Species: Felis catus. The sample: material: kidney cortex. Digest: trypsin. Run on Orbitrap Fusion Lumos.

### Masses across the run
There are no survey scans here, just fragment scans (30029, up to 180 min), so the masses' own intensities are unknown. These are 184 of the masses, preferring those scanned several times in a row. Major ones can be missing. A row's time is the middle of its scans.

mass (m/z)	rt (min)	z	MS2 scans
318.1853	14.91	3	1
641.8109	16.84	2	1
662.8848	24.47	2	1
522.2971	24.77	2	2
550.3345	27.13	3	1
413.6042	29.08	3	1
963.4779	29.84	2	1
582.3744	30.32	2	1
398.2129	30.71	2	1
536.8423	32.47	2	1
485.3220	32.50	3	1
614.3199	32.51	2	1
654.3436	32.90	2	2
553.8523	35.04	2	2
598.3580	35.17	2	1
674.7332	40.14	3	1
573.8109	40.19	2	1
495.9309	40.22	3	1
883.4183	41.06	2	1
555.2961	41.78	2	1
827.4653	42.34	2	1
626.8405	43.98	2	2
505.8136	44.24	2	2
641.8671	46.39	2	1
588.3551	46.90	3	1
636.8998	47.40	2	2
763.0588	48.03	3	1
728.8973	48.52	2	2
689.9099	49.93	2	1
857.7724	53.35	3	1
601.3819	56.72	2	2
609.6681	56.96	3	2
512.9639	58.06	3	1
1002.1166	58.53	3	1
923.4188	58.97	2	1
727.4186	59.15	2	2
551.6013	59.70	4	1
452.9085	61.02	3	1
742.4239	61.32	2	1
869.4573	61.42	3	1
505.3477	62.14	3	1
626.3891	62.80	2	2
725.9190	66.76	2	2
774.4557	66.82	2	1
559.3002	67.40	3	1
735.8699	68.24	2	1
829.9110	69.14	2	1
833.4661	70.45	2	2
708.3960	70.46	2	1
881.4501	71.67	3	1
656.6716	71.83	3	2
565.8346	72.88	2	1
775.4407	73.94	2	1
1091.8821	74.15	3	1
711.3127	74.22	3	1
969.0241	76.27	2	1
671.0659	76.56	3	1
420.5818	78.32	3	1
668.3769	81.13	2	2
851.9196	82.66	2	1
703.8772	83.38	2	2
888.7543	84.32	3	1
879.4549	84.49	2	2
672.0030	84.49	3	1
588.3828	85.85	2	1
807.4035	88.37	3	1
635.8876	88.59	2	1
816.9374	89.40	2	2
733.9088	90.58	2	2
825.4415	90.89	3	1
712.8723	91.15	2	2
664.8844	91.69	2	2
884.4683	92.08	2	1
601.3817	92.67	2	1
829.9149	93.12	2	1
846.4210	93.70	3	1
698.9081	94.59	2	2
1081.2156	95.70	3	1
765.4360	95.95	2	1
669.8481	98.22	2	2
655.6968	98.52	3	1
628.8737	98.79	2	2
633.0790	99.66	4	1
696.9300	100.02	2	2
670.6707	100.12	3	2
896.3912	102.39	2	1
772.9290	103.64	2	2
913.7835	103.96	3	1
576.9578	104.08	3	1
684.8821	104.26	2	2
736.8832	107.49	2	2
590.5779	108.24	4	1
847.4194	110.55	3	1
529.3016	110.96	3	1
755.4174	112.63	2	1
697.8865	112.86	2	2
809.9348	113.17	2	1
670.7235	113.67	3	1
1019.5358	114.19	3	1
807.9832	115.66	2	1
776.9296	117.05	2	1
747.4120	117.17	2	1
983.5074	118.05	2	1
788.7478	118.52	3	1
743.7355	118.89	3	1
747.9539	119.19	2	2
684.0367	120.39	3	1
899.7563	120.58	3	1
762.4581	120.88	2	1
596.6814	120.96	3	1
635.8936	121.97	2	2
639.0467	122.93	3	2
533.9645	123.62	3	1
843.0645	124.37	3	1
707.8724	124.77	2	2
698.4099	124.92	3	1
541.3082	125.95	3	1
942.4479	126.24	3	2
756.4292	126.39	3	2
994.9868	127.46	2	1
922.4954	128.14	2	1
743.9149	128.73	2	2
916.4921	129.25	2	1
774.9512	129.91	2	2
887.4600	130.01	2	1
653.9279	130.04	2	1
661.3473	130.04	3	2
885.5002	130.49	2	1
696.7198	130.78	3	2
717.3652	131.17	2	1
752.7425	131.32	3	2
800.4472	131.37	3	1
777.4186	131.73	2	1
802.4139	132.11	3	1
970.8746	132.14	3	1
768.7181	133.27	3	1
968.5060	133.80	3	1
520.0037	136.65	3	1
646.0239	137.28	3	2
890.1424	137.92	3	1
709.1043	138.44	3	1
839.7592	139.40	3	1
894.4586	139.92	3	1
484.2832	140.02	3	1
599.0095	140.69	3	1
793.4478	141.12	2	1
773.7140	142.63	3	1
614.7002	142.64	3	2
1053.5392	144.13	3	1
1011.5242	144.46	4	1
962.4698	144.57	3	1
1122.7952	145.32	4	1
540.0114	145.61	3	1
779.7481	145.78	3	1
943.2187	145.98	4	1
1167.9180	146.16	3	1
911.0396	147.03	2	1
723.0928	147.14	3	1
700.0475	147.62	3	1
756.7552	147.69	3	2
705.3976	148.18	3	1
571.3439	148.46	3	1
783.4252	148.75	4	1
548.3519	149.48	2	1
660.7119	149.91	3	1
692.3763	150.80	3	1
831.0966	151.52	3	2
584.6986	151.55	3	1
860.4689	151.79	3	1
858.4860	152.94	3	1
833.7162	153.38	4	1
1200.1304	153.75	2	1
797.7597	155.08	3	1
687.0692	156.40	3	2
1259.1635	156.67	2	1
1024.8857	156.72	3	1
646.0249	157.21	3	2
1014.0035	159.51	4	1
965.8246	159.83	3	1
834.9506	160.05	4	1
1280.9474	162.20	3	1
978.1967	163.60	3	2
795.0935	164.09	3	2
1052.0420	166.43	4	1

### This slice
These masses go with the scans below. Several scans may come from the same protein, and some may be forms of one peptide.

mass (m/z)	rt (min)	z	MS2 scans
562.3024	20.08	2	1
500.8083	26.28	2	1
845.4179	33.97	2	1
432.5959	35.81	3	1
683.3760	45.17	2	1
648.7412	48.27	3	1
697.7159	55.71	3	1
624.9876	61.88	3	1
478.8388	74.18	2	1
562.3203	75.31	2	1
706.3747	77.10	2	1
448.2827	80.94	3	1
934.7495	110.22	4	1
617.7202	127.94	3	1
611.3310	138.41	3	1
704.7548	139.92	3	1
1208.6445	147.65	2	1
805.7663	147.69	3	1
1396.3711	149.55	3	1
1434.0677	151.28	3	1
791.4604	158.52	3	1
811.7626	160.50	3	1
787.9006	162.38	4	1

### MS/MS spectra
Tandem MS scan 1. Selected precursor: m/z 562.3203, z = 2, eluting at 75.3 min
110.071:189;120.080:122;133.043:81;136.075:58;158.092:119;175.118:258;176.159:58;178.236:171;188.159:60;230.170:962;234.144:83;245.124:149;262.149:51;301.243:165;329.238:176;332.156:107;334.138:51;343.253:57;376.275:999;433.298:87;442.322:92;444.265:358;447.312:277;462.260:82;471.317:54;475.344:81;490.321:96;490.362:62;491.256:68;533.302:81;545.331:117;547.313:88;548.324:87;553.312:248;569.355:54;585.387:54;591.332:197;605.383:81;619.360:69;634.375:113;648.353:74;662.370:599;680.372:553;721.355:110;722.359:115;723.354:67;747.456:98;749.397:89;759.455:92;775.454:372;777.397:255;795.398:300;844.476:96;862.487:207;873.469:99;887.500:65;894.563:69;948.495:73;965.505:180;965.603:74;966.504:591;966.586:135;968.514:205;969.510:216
Identified fragments:
| m/z | ion |
|---|---|
| 175.118 | y1 |
| 262.149 | y2 |
| 533.302 | y5 |
| 680.372 | y6 |
| 795.398 | y7 |
| 329.238 | b1 |
| 444.265 | b2 |
| 591.332 | b3 |
| 662.370 | b4 |
| 775.454 | b5 |
| 862.487 | b6 |
| 158.092 | y1-NH3 |
| 245.124 | y2-NH3 |
| 332.156 | y3-NH3 |
| 844.476 | b6-H2O |
| 301.243 | a1 |
| 634.375 | a4 |
| 747.456 | a5 |
| 553.312 | prec-H2O^2 |
| 334.138 | internal DFA |
| 120.080 | imm. F |
| 230.170 | whole tag |
Top candidate: (+229.16)-VDFALSSR - very strong
Protein: Glutamine-dependent NAD(+) synthetase (NADSYN1, A0ABI7W2E5)

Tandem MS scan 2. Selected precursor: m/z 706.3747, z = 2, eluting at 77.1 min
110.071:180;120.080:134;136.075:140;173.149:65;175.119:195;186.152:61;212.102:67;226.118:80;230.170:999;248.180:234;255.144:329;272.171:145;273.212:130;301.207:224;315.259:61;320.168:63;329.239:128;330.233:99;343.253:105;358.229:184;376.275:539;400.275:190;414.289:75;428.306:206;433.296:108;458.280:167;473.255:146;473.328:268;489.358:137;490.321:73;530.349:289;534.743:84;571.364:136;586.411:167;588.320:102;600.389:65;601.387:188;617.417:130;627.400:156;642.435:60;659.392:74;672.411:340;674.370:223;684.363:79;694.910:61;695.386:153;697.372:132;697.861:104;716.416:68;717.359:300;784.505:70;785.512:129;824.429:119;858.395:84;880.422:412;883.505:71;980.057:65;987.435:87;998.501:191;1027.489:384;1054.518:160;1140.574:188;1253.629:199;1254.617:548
Identified fragments:
| m/z | ion |
|---|---|
| 175.119 | y1 |
| 272.171 | y2 |
| 695.386 | y5 |
| 824.429 | y6 |
| 1054.518 | y8 |
| 358.229 | b1 |
| 588.320 | b3 |
| 717.359 | b4 |
| 880.422 | b5 |
| 1027.489 | b6 |
| 1140.574 | b7 |
| 255.144 | y2-NH3 |
| 330.233 | a1 |
| 697.372 | prec-H2O^2 |
| 697.861 | prec-NH3^2 |
| 120.080 | imm. F |
| 136.075 | imm. Y |
| 230.170 | whole tag |
Top candidate: (+229.16)-QTEEYFLPR - very strong
Protein: Glutamine-dependent NAD(+) synthetase (NADSYN1, A0ABI7W2E5)

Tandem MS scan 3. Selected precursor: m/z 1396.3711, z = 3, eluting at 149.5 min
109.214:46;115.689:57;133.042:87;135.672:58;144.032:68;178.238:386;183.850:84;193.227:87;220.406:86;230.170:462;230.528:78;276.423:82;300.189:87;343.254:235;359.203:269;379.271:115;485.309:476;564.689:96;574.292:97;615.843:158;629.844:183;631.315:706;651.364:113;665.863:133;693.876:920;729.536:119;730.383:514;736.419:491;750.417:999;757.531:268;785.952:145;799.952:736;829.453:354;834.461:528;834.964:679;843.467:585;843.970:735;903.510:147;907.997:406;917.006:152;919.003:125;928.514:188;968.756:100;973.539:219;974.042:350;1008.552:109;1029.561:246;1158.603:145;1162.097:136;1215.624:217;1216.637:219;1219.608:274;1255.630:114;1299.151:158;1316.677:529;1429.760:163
Identified fragments:
| m/z | ion |
|---|---|
| 359.203 | y3 |
| 574.292 | y6 |
| 631.315 | y7 |
| 730.383 | y8 |
| 829.453 | y9 |
| 928.514 | y10 |
| 1029.561 | y11 |
| 1158.603 | y12 |
| 1215.624 | y13 |
| 1316.677 | y14 |
| 1429.760 | y15 |
| 343.254 | b1 |
| 757.531 | b3 |
| 379.271 | b3^2 |
| 485.309 | b5^2 |
| 629.844 | b7^2 |
| 693.876 | b9^2 |
| 750.417 | b10^2 |
| 799.952 | b11^2 |
| 843.467 | b12^2 |
| 917.006 | b13^2 |
| 973.539 | b14^2 |
| 834.461 | b12-H2O^2 |
| 907.997 | b13-H2O^2 |
| 729.536 | a3 |
| 300.189 | internal IVS |
| 133.042 | imm. C(cam) |
| 230.170 | whole tag |
| 834.964 | b12-H2O^2 13C |
| 843.970 | b12^2 13C |
| 974.042 | b14^2 13C |
| 1216.637 | y13 13C |
Top candidate: (+229.16)-IGK(+229.16)PDEC(+57.02)AGIVSFLC(+57.02)SEDASYITGETVVVGGGTPSR - very strong
Protein: a variant or close relative of Dehydrogenase/reductase SDR family member 4 (LOC101098145, A0ABI7ZW35)

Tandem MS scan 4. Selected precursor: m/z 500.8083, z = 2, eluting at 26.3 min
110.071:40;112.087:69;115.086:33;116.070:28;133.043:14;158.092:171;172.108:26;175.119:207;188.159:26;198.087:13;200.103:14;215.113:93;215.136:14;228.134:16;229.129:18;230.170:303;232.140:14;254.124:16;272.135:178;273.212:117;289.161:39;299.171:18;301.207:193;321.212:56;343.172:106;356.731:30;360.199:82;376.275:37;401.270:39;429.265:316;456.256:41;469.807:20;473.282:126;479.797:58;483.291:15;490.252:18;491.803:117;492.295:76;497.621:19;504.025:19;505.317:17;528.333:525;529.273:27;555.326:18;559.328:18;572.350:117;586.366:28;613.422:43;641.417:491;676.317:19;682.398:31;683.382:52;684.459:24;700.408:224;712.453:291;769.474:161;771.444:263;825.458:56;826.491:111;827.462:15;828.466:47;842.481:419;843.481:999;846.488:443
Identified fragments:
| m/z | ion |
|---|---|
| 175.119 | y1 |
| 232.140 | y2 |
| 289.161 | y3 |
| 360.199 | y4 |
| 473.282 | y5 |
| 572.350 | y6 |
| 700.408 | y7 |
| 301.207 | b1 |
| 429.265 | b2 |
| 528.333 | b3 |
| 641.417 | b4 |
| 712.453 | b5 |
| 769.474 | b6 |
| 826.491 | b7 |
| 158.092 | y1-NH3 |
| 215.113 | y2-NH3 |
| 272.135 | y3-NH3 |
| 343.172 | y4-NH3 |
| 456.256 | y5-NH3 |
| 555.326 | y6-NH3 |
| 683.382 | y7-NH3 |
| 273.212 | a1 |
| 401.270 | a2 |
| 613.422 | a4 |
| 684.459 | a5 |
| 491.803 | prec-H2O^2 |
| 492.295 | prec-NH3^2 |
| 228.134 | internal QV |
| 299.171 | internal LAGG |
| 112.087 | imm. R-NH3 |
| 230.170 | whole tag |
Top candidate: (+229.16)-AQVLAGGR - very strong
Protein: Succinate--CoA ligase [ADP-forming] subunit beta, mitochondrial (SUCLA2, A0ABI7ZC75)

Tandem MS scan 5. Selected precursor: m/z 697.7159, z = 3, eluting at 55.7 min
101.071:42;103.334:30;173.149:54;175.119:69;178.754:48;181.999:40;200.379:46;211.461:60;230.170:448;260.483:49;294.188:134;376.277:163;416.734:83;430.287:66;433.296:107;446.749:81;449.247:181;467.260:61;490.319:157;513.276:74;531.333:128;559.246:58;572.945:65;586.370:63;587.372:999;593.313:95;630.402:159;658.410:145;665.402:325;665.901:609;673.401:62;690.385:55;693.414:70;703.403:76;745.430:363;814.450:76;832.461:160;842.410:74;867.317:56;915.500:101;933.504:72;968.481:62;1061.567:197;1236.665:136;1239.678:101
Identified fragments:
| m/z | ion |
|---|---|
| 376.277 | y1 |
| 433.296 | y2 |
| 490.319 | y3 |
| 587.372 | y4 |
| 294.188 | y4^2 |
| 658.410 | y5 |
| 430.287 | b2 |
| 531.333 | b3 |
| 630.402 | b4 |
| 745.430 | b5 |
| 832.461 | b6 |
| 933.504 | b7 |
| 1061.567 | b8 |
| 814.450 | b6-H2O |
| 915.500 | b7-H2O |
| 101.071 | imm. Q |
| 230.170 | whole tag |
Top candidate: (+229.16)-VTTVDSTQVDGTAPGGK(+229.16) - very strong
Protein: FERM domain-containing protein (EPB41L1, A0ABI7ZQX0)

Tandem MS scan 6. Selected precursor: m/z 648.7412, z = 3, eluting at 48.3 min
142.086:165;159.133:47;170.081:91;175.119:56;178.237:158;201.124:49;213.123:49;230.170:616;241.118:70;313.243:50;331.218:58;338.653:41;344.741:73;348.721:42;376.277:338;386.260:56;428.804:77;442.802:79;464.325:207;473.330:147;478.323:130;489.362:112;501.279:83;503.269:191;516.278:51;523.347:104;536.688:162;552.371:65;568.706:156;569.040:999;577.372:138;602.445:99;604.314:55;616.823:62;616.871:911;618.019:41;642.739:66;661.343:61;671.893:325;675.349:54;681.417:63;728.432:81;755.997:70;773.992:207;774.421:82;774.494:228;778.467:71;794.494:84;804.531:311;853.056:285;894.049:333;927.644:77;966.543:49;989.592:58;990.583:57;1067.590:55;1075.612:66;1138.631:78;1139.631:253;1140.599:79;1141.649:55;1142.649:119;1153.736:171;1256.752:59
Identified fragments:
| m/z | ion |
|---|---|
| 376.277 | y1 |
| 489.362 | y2 |
| 602.445 | y3 |
| 774.494 | y5 |
| 989.592 | y8 |
| 1256.752 | y11 |
| 331.218 | b1 |
| 344.741 | b2^2 |
| 442.802 | b4^2 |
| 478.323 | b5^2 |
| 671.893 | b10^2 |
| 728.432 | b11^2 |
| 642.739 | prec-H2O^3 |
| 230.170 | whole tag |
Top candidate: (+229.16)-TK(+229.16)PVAGGTGDIIK(+229.16) - very strong
Protein: GRIP domain-containing protein (GCC2, A0ABI7VZH0)
Looks chimeric with: (+229.16)-TGDTAVFK(+229.16), charge 2, m/z 648.88; its peaks: b3 503.269, y2 523.347, b4 604.314, b5 675.349, b6 774.421, y5 794.494, y7 966.543

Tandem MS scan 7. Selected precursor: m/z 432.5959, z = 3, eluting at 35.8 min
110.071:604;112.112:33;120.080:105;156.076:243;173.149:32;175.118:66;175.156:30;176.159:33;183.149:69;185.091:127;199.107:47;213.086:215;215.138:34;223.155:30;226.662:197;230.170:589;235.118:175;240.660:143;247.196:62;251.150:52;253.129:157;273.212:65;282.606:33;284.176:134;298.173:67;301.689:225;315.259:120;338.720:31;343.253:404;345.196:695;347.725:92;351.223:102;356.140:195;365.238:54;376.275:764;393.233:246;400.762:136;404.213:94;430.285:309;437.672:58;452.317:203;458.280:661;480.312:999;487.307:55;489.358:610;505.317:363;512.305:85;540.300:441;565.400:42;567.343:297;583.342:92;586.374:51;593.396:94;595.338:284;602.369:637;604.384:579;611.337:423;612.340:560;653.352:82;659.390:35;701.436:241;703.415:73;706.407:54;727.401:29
Identified fragments:
| m/z | ion |
|---|---|
| 376.275 | y1 |
| 489.358 | y2 |
| 604.384 | y3 |
| 701.436 | y4 |
| 351.223 | y4^2 |
| 345.196 | b1 |
| 458.280 | b2 |
| 595.338 | b3 |
| 298.173 | b3^2 |
| 404.213 | b5^2 |
| 586.374 | y3-H2O |
| 430.285 | a2 |
| 567.343 | a3 |
| 110.071 | imm. H |
| 230.170 | whole tag |
Top candidate: (+229.16)-DLHPDLK(+229.16) - very strong
Protein: UDP-glucose glycoprotein glucosyltransferase 1 (UGGT1, A0ABI7YAP5)

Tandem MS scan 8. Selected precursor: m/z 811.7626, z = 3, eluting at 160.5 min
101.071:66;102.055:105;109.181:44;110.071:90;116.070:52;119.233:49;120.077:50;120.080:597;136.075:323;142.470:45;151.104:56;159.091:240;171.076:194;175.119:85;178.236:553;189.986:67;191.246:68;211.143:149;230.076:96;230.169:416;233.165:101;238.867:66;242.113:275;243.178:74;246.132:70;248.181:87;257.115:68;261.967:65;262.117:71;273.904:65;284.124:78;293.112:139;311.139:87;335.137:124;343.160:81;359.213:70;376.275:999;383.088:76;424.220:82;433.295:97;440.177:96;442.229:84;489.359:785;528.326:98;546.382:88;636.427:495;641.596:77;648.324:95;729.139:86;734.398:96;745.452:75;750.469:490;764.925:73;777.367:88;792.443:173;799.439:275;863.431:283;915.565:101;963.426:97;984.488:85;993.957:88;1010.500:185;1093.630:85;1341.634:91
Identified fragments: -
Top candidate: unidentified

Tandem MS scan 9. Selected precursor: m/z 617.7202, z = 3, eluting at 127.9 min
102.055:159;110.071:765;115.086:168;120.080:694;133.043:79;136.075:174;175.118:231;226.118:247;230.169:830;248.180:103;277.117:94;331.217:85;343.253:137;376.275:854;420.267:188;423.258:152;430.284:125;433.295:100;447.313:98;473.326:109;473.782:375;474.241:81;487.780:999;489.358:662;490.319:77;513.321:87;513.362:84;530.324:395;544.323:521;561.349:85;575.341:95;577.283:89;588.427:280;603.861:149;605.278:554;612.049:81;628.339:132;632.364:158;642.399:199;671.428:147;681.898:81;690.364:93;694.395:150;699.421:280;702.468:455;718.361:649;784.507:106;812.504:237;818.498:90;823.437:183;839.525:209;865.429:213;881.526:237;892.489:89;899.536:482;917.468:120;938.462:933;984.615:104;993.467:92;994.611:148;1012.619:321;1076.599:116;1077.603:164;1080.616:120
Identified fragments:
| m/z | ion |
|---|---|
| 376.275 | y1 |
| 489.358 | y2 |
| 588.427 | y3 |
| 702.468 | y4 |
| 839.525 | y5 |
| 420.267 | y5^2 |
| 343.253 | b1 |
| 513.362 | b3 |
| 642.399 | b4 |
| 699.421 | b5 |
| 812.504 | b6 |
| 899.536 | b7 |
| 1012.619 | b8 |
| 575.341 | b9^2 |
| 632.364 | b10^2 |
| 681.898 | b11^2 |
| 881.526 | b7-H2O |
| 994.611 | b8-H2O |
| 671.428 | a5 |
| 784.507 | a6 |
| 102.055 | imm. E |
| 110.071 | imm. H |
| 230.169 | whole tag |
Top candidate: (+229.16)-LGIEGLSLHNVLK(+229.16) - very strong
Protein: UDP-glucose glycoprotein glucosyltransferase 1 (UGGT1, A0ABI7YAP5)

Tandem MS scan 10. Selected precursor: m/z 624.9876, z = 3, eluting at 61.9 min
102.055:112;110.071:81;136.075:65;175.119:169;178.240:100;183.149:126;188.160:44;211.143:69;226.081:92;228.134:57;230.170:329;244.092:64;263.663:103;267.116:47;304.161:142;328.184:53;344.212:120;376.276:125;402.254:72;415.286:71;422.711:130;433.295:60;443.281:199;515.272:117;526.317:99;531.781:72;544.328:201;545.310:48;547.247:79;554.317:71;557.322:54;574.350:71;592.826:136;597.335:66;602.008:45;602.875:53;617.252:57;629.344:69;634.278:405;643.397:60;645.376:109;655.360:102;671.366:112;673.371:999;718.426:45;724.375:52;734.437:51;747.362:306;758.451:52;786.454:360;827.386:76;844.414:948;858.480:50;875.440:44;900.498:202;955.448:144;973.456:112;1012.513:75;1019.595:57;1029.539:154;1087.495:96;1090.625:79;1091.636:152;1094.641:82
Identified fragments:
| m/z | ion |
|---|---|
| 175.119 | y1 |
| 304.161 | y2 |
| 547.247 | y4 |
| 634.278 | y5 |
| 747.362 | y6 |
| 844.414 | y7 |
| 422.711 | y7^2 |
| 973.456 | y8 |
| 1087.495 | y9 |
| 344.212 | b1 |
| 443.281 | b2 |
| 544.328 | b3 |
| 673.371 | b4 |
| 786.454 | b5 |
| 900.498 | b6 |
| 1029.539 | b7 |
| 617.252 | y5-NH3 |
| 827.386 | y7-NH3 |
| 955.448 | y8-H2O |
| 526.317 | b3-H2O |
| 655.360 | b4-H2O |
| 1012.513 | b7-NH3 |
| 415.286 | a2 |
| 645.376 | a4 |
| 183.149 | internal PL-CO |
| 211.143 | internal PL |
| 226.081 | internal NE-H2O |
| 228.134 | internal LN |
| 244.092 | internal NE |
| 102.055 | imm. E |
| 230.170 | whole tag |
Top candidate: (+229.16)-NVTELNEPLSNEER - very strong
Protein: 14-3-3 domain-containing protein (YWHAG, A0ABI7WEA2)

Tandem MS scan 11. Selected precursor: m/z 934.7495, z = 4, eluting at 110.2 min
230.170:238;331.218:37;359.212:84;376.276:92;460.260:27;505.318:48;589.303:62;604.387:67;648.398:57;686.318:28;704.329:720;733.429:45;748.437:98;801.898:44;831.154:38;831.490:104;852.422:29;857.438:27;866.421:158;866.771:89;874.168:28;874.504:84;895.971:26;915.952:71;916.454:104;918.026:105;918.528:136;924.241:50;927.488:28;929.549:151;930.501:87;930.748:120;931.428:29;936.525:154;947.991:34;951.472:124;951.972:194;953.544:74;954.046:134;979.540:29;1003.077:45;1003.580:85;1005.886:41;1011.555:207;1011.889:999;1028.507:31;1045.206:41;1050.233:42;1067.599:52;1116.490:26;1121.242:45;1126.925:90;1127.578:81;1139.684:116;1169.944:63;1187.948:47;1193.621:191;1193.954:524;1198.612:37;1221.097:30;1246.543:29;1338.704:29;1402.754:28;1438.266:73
Identified fragments:
| m/z | ion |
|---|---|
| 376.276 | y1 |
| 505.318 | y2 |
| 604.387 | y3 |
| 733.429 | y4 |
| 929.549 | y6 |
| 1139.684 | y8 |
| 648.398 | y9^2 |
| 748.437 | y11^2 |
| 918.026 | y14^2 |
| 953.544 | y15^2 |
| 1003.077 | y16^2 |
| 1067.599 | y17^2 |
| 831.154 | y18^3 |
| 874.168 | y19^3 |
| 1011.555 | y23^3 |
| 359.212 | b1 |
| 460.260 | b2 |
| 589.303 | b3 |
| 704.329 | b4 |
| 1116.490 | b8 |
| 801.898 | b10^2 |
| 866.421 | b11^2 |
| 915.952 | b12^2 |
| 951.472 | b13^2 |
| 1221.097 | b18^2 |
| 686.318 | b4-H2O |
| 331.218 | a1 |
| 230.170 | whole tag |
| 831.490 | y18^3 13C |
| 874.504 | y19^3 13C |
| 916.454 | b12^2 13C |
| 918.528 | y14^2 13C |
| 951.972 | b13^2 13C |
| 954.046 | y15^2 13C |
| 1003.580 | y16^2 13C |
Top candidate: (+229.16)-ETEDPEGEEK(+229.16)EVAPLEAERPLPVEVEK(+229.16) - very strong
Protein: PWWP domain-containing protein (HDGF, A0ABI7X3L9)

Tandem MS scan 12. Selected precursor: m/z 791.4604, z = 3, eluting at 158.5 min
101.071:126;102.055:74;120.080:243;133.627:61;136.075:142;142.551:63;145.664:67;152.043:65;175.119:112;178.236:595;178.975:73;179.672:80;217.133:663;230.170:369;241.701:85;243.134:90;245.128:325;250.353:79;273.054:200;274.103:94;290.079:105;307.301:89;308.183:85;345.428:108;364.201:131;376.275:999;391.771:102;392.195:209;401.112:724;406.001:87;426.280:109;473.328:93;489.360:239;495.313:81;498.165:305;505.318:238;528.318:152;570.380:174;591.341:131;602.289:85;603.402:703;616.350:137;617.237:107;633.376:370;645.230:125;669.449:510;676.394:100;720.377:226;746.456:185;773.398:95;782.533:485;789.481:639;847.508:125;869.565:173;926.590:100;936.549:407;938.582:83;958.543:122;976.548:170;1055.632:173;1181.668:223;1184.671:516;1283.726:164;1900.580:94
Identified fragments:
| m/z | ion |
|---|---|
| 376.275 | y1 |
| 505.318 | y2 |
| 633.376 | y3 |
| 746.456 | y4 |
| 847.508 | y5 |
| 976.548 | y6 |
| 958.543 | y15^2 |
| 570.380 | b3 |
| 669.449 | b4 |
| 782.533 | b5 |
| 869.565 | b6 |
| 926.590 | b7 |
| 1055.632 | b8 |
| 1184.671 | b9 |
| 616.350 | y3-NH3 |
| 308.183 | y3-H2O^2 |
| 274.103 | internal SGE |
| 101.071 | imm. Q |
| 102.055 | imm. E |
| 230.170 | whole tag |
Top candidate: (+229.16)-VQLVLSGEEVLETLQEK(+229.16) - very strong
Protein: Glutamate--cysteine ligase (GCLC, A0ABI7Z9E1)

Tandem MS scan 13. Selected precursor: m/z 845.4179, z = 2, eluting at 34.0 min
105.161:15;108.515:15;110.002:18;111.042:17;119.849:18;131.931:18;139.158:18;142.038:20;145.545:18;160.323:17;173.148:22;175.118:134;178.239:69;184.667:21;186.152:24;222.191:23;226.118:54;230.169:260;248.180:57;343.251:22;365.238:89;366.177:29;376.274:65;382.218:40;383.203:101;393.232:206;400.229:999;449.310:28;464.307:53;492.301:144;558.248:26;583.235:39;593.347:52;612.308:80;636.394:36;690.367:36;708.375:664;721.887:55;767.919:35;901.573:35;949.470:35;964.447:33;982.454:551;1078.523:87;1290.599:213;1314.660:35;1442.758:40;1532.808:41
Identified fragments:
| m/z | ion |
|---|---|
| 175.118 | y1 |
| 400.229 | y3 |
| 612.308 | y5 |
| 982.454 | y9 |
| 393.232 | b1 |
| 492.301 | b2 |
| 593.347 | b3 |
| 708.375 | b4 |
| 949.470 | b7 |
| 1078.523 | b8 |
| 1290.599 | b10 |
| 382.218 | y3-H2O |
| 383.203 | y3-NH3 |
| 964.447 | y9-H2O |
| 690.367 | b4-H2O |
| 365.238 | a1 |
| 464.307 | a2 |
| 226.118 | internal PQ |
| 583.235 | internal PSGEPD |
| 230.169 | whole tag |
Top candidate: (+229.16)-YVTDPSGEPDPQR - very strong
Protein: NADH dehydrogenase [ubiquinone] 1 beta subcomplex subunit 7 (NDUFB7, A0ABI8AS26)

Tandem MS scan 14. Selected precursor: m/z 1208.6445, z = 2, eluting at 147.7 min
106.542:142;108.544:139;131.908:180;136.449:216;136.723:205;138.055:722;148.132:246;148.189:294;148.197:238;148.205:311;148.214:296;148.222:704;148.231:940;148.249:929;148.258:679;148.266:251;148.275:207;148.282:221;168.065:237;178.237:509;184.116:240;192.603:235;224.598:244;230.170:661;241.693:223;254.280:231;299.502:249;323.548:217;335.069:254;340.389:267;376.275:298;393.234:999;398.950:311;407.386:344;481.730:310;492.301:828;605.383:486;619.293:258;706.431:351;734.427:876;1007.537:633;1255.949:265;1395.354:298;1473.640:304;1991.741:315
Identified fragments:
| m/z | ion |
|---|---|
| 376.275 | y1 |
| 1007.537 | y7 |
| 393.234 | b1 |
| 492.301 | b2 |
| 605.383 | b3 |
| 734.427 | b4 |
| 706.431 | a4 |
| 230.170 | whole tag |
Top candidate: (+229.16)-YVLEPEISFTPDNSFAK(+229.16) isolated at M+1 - moderate
Protein: UDP-glucose glycoprotein glucosyltransferase 1 (UGGT1, A0ABI7YAP5), if the peptide is right

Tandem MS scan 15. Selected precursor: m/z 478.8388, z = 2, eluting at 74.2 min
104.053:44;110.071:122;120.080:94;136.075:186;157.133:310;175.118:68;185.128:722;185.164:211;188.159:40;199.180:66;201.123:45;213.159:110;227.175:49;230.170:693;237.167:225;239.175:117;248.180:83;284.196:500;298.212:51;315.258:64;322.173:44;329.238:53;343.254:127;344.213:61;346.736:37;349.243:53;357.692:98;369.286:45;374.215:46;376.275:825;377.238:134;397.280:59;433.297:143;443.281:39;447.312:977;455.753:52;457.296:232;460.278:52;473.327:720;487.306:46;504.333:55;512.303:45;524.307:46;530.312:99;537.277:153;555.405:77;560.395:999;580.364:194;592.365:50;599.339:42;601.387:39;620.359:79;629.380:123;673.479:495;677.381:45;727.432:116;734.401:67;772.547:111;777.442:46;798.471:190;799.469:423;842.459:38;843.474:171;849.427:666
Identified fragments: -
Top candidate: unidentified

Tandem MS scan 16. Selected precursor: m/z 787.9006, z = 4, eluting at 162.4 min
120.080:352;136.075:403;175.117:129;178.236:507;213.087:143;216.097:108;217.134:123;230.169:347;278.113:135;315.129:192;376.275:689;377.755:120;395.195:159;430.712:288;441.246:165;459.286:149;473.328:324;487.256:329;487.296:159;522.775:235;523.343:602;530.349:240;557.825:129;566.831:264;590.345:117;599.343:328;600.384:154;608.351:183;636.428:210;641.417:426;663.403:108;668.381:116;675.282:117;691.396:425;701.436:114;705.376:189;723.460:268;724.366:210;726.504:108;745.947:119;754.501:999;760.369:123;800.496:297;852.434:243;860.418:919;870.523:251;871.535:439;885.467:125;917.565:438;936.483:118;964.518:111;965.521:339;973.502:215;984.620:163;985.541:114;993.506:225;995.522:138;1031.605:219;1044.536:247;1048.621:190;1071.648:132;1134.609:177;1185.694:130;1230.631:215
Identified fragments:
| m/z | ion |
|---|---|
| 376.275 | y1 |
| 523.343 | y2 |
| 636.428 | y3 |
| 723.460 | y4 |
| 870.523 | y5 |
| 985.541 | y6 |
| 1230.631 | y9 |
| 860.418 | b6 |
| 973.502 | b7 |
| 1044.536 | b8 |
| 315.129 | internal AGAD |
| 120.080 | imm. F |
| 230.169 | whole tag |
Top candidate: (+229.16)-EETAEALAAGADIGGFSVGGMDFSLFK(+229.16) - strong
Protein: UDP-glucose glycoprotein glucosyltransferase 1 (UGGT1, A0ABI7YAP5)

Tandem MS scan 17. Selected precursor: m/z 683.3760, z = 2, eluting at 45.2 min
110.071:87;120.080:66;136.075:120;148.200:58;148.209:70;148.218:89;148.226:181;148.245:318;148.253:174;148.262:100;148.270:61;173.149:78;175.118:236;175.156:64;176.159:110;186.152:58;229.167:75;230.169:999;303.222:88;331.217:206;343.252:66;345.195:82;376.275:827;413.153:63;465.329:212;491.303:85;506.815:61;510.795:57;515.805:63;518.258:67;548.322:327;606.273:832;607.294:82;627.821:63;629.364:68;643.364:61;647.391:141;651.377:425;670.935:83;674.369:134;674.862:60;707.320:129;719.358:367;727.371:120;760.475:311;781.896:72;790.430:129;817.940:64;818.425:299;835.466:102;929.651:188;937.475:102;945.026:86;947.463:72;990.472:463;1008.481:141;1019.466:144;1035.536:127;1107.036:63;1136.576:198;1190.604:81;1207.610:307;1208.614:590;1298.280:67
Identified fragments:
| m/z | ion |
|---|---|
| 376.275 | y1 |
| 491.303 | y2 |
| 548.322 | y3 |
| 647.391 | y4 |
| 760.475 | y5 |
| 1035.536 | y7 |
| 331.217 | b1 |
| 606.273 | b3 |
| 719.358 | b4 |
| 818.425 | b5 |
| 990.472 | b7 |
| 303.222 | a1 |
| 790.430 | a5 |
| 674.369 | prec-H2O^2 |
| 674.862 | prec-NH3^2 |
| 230.169 | whole tag |
Top candidate: (+229.16)-TC(+57.02)DLVGDK(+229.16) - very strong
Protein: MRH domain-containing protein (M6PR, A0ABI7ZR65)

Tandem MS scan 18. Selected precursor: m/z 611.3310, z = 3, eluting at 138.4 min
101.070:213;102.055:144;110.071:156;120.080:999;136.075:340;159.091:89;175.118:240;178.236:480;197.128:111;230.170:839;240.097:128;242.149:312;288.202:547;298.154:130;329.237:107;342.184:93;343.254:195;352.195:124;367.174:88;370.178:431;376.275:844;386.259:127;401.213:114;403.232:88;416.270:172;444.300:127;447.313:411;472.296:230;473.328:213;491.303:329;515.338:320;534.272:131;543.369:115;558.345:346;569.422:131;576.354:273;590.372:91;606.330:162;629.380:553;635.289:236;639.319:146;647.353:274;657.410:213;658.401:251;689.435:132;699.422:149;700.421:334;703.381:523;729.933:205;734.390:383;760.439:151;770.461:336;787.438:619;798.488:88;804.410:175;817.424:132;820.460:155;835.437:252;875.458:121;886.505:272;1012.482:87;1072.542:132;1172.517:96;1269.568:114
Identified fragments:
| m/z | ion |
|---|---|
| 175.118 | y1 |
| 288.202 | y2 |
| 403.232 | y3 |
| 534.272 | y4 |
| 647.353 | y5 |
| 760.439 | y6 |
| 875.458 | y7 |
| 343.254 | b1 |
| 558.345 | b3 |
| 629.380 | b4 |
| 700.421 | b5 |
| 1072.542 | b8 |
| 101.070 | imm. Q |
| 102.055 | imm. E |
| 230.170 | whole tag |
Top candidate: (+229.16)-LSQAAEQDLIMDLR - very strong
Protein: Histone deacetylase domain-containing protein (HDAC6, A0ABI7WAT4)

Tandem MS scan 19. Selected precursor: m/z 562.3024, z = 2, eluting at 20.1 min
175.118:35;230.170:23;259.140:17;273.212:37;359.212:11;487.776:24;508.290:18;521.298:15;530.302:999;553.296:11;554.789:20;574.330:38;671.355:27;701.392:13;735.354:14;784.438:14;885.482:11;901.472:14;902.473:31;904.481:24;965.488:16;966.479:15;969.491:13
Identified fragments:
| m/z | ion |
|---|---|
| 175.118 | y1 |
| 359.212 | b1 |
| 735.354 | b4 |
| 259.140 | y2-NH3 |
| 701.392 | y6-CH4SO |
| 671.355 | b4-CH4SO |
| 784.438 | b5-CH4SO |
| 885.482 | b6-CH4SO |
| 530.302 | prec-CH4SO^2 |
| 553.296 | prec-H2O^2 |
| 230.170 | whole tag |
Top candidate: (+229.16)-ETM(+15.99)QITR - strong
Protein: Dehydrogenase/reductase SDR family member 4 (LOC101098145, A0ABI7ZW35)

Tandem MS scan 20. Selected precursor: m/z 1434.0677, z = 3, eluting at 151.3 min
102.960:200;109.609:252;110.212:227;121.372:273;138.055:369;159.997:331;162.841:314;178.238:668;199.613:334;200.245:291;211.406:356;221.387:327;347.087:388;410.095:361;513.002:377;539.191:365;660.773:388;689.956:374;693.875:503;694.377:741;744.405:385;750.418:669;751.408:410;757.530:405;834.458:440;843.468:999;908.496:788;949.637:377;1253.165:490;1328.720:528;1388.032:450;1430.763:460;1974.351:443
Compared with scan 3, the neutral mass is about 113.09 Da heavier. The peaks in common include scan 3's b3, b9^2 and b10^2. Moved by the same mass: that scan's y7 to 744.405 (y8 here), y8 to 843.468 (y9 here), y13 to 1328.720 (y14 here).
Identified fragments:
| m/z | ion |
|---|---|
| 744.405 | y8 |
| 843.468 | y9 |
| 1328.720 | y14 |
| 757.530 | b3 |
| 693.875 | b9^2 |
| 750.418 | b10^2 |
| 834.458 | b12-H2O^2 |
| 908.496 | b13-NH3^2 |
| 694.377 | b9^2 13C |
Top candidate: (+229.16)-IGK(+229.16)PDEC(+57.02)AGIVSFLC(+57.02)SEDASYITGETVVVGGGTPSRL - weak
Protein: a variant or close relative of Dehydrogenase/reductase SDR family member 4 (LOC101098145, A0ABI7ZW35), if the peptide is right

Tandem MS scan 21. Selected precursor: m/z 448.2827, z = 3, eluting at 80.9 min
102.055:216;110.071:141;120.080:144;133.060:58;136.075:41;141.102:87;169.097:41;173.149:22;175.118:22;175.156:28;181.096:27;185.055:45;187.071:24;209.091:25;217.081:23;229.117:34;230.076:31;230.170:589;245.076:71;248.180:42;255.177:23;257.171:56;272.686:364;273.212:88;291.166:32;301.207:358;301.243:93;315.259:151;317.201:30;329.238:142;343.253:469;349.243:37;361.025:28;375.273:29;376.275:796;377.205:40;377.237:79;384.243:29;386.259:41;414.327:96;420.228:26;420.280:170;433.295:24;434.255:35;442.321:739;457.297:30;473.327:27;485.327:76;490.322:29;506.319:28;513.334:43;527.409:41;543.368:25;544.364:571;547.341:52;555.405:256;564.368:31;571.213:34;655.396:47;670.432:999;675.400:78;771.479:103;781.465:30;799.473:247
Identified fragments:
| m/z | ion |
|---|---|
| 376.275 | y1 |
| 544.364 | y3 |
| 272.686 | y3^2 |
| 343.253 | b1 |
| 442.321 | b2 |
| 555.405 | b3 |
| 670.432 | b4 |
| 799.473 | b5 |
| 655.396 | y4-H2O |
| 781.465 | b5-H2O |
| 315.259 | a1 |
| 414.327 | a2 |
| 527.409 | a3 |
| 771.479 | a5 |
| 141.102 | internal PA-CO |
| 169.097 | internal PA |
| 217.081 | internal DE-CO |
| 229.117 | internal ID |
| 245.076 | internal DE |
| 102.055 | imm. E |
| 230.170 | whole tag |
Top candidate: (+229.16)-LVIDEPAK(+229.16) - strong
Protein: PWWP domain-containing protein (HDGF, A0ABI7X3L9)

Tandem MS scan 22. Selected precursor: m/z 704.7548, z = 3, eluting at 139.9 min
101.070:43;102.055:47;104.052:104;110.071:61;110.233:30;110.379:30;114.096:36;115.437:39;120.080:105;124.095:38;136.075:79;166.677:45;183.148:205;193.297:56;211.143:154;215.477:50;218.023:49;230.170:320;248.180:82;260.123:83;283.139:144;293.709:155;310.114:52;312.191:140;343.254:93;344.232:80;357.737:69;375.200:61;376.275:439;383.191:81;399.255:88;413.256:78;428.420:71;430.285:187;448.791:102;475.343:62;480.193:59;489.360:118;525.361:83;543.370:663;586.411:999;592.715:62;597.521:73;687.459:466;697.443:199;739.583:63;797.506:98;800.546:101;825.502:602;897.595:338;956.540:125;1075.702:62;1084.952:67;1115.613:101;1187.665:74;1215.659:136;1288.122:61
Identified fragments:
| m/z | ion |
|---|---|
| 376.275 | y1 |
| 489.360 | y2 |
| 586.411 | y3 |
| 293.709 | y3^2 |
| 687.459 | y4 |
| 344.232 | y4^2 |
| 800.546 | y5 |
| 897.595 | y6 |
| 343.254 | b1 |
| 430.285 | b2 |
| 543.370 | b3 |
| 697.443 | b5 |
| 825.502 | b6 |
| 956.540 | b7 |
| 1215.659 | b10 |
| 525.361 | b3-H2O |
| 797.506 | a6 |
| 1187.665 | a10 |
| 183.148 | internal LP-CO |
| 211.143 | internal LP |
| 260.123 | internal TGT |
| 283.139 | internal PGQ |
| 312.191 | internal TPI |
| 101.070 | imm. Q |
| 104.052 | imm. M |
| 230.170 | whole tag |
Top candidate: (+229.16)-ISLPGQMTGTPITPLK(+229.16) - very strong
Protein: PDZ GRASP-type domain-containing protein (GORASP2, A0ABI7YVC2)

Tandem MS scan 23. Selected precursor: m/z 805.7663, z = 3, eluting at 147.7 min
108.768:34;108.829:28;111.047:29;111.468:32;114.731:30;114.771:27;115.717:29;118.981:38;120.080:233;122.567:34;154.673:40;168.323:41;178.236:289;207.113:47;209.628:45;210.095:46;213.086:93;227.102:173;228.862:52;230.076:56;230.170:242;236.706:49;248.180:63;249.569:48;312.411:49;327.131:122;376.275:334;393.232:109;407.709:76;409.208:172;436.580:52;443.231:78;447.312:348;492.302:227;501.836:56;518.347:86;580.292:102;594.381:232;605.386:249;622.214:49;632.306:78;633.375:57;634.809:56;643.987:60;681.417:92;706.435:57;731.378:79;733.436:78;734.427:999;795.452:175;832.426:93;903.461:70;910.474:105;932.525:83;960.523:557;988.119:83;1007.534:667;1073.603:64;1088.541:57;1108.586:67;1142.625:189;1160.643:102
Identified fragments:
| m/z | ion |
|---|---|
| 376.275 | y1 |
| 447.312 | y2 |
| 594.381 | y3 |
| 681.417 | y4 |
| 795.452 | y5 |
| 910.474 | y6 |
| 1007.534 | y7 |
| 1108.586 | y8 |
| 393.232 | b1 |
| 492.302 | b2 |
| 605.386 | b3 |
| 734.427 | b4 |
| 960.523 | b6 |
| 1073.603 | b7 |
| 1160.643 | b8 |
| 832.426 | y13-H2O^2 |
| 1142.625 | b8-H2O |
| 706.435 | a4 |
| 932.525 | a6 |
| 213.086 | internal PD |
| 227.102 | internal EP |
| 230.076 | internal DN |
| 327.131 | internal PDN |
| 120.080 | imm. F |
| 230.170 | whole tag |
Top candidate: (+229.16)-YVLEPEISFTPDNSFAK(+229.16) - very strong
Protein: UDP-glucose glycoprotein glucosyltransferase 1 (UGGT1, A0ABI7YAP5)

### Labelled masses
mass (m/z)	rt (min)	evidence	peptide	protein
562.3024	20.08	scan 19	(+229.16)-ETM(+15.99)QITR	Dehydrogenase/reductase SDR family member 4 (A0ABI7ZW35)
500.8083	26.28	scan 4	(+229.16)-AQVLAGGR	SUCLA2
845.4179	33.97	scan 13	(+229.16)-YVTDPSGEPDPQR	NDUFB7
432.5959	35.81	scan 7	(+229.16)-DLHPDLK(+229.16)	UGGT1
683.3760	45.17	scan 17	(+229.16)-TC(+57.02)DLVGDK(+229.16)	M6PR
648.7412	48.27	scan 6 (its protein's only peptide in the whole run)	(+229.16)-TK(+229.16)PVAGGTGDIIK(+229.16)	GCC2 (rests on one peptide)
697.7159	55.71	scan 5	(+229.16)-VTTVDSTQVDGTAPGGK(+229.16)	EPB41L1
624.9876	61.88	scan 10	(+229.16)-NVTELNEPLSNEER	YWHAG
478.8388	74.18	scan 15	unknown	-
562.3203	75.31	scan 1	(+229.16)-VDFALSSR	NADSYN1
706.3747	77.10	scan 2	(+229.16)-QTEEYFLPR	NADSYN1
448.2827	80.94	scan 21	(+229.16)-LVIDEPAK(+229.16)	HDGF
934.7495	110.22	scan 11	(+229.16)-ETEDPEGEEK(+229.16)EVAPLEAERPLPVEVEK(+229.16)	HDGF
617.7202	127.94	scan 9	(+229.16)-LGIEGLSLHNVLK(+229.16)	UGGT1
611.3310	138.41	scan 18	(+229.16)-LSQAAEQDLIMDLR	HDAC6
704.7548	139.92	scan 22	(+229.16)-ISLPGQMTGTPITPLK(+229.16)	GORASP2
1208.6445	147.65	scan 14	(+229.16)-YVLEPEISFTPDNSFAK(+229.16) isolated at M+1 (uncertain)	UGGT1, if the peptide is right
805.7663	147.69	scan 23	(+229.16)-YVLEPEISFTPDNSFAK(+229.16)	UGGT1
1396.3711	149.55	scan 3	(+229.16)-IGK(+229.16)PDEC(+57.02)AGIVSFLC(+57.02)SEDASYITGETVVVGGGTPSR	a variant or close relative of Dehydrogenase/reductase SDR family member 4 (A0ABI7ZW35)
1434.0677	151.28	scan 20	(+229.16)-IGK(+229.16)PDEC(+57.02)AGIVSFLC(+57.02)SEDASYITGETVVVGGGTPSRL (uncertain)	a variant or close relative of Dehydrogenase/reductase SDR family member 4 (A0ABI7ZW35), if the peptide is right
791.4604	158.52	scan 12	(+229.16)-VQLVLSGEEVLETLQEK(+229.16)	GCLC
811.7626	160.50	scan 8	unknown	-
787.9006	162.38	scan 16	(+229.16)-EETAEALAAGADIGGFSVGGMDFSLFK(+229.16)	UGGT1

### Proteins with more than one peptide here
- Scans 1 and 2: 2 peptides of Glutamine-dependent NAD(+) synthetase (NADSYN1, A0ABI7W2E5). These scans cover residues 137-145 and 303-310 of its 783 residues.
- Scans 3 and 19: 2 peptides of Dehydrogenase/reductase SDR family member 4 (LOC101098145, A0ABI7ZW35) or of its close relatives. Scan 20 may belong here too.
- Scans 7, 9, 16 and 23: 4 peptides of UDP-glucose glycoprotein glucosyltransferase 1 (UGGT1, A0ABI7YAP5). These scans cover residues 292-298, 427-439, 836-862 and 1039-1055 of its 1556 residues. Scan 14 may belong here too.
- Scans 11 and 21: 2 peptides of PWWP domain-containing protein (HDGF, A0ABI7X3L9). These scans cover residues 139-146 and 171-197 of its 239 residues.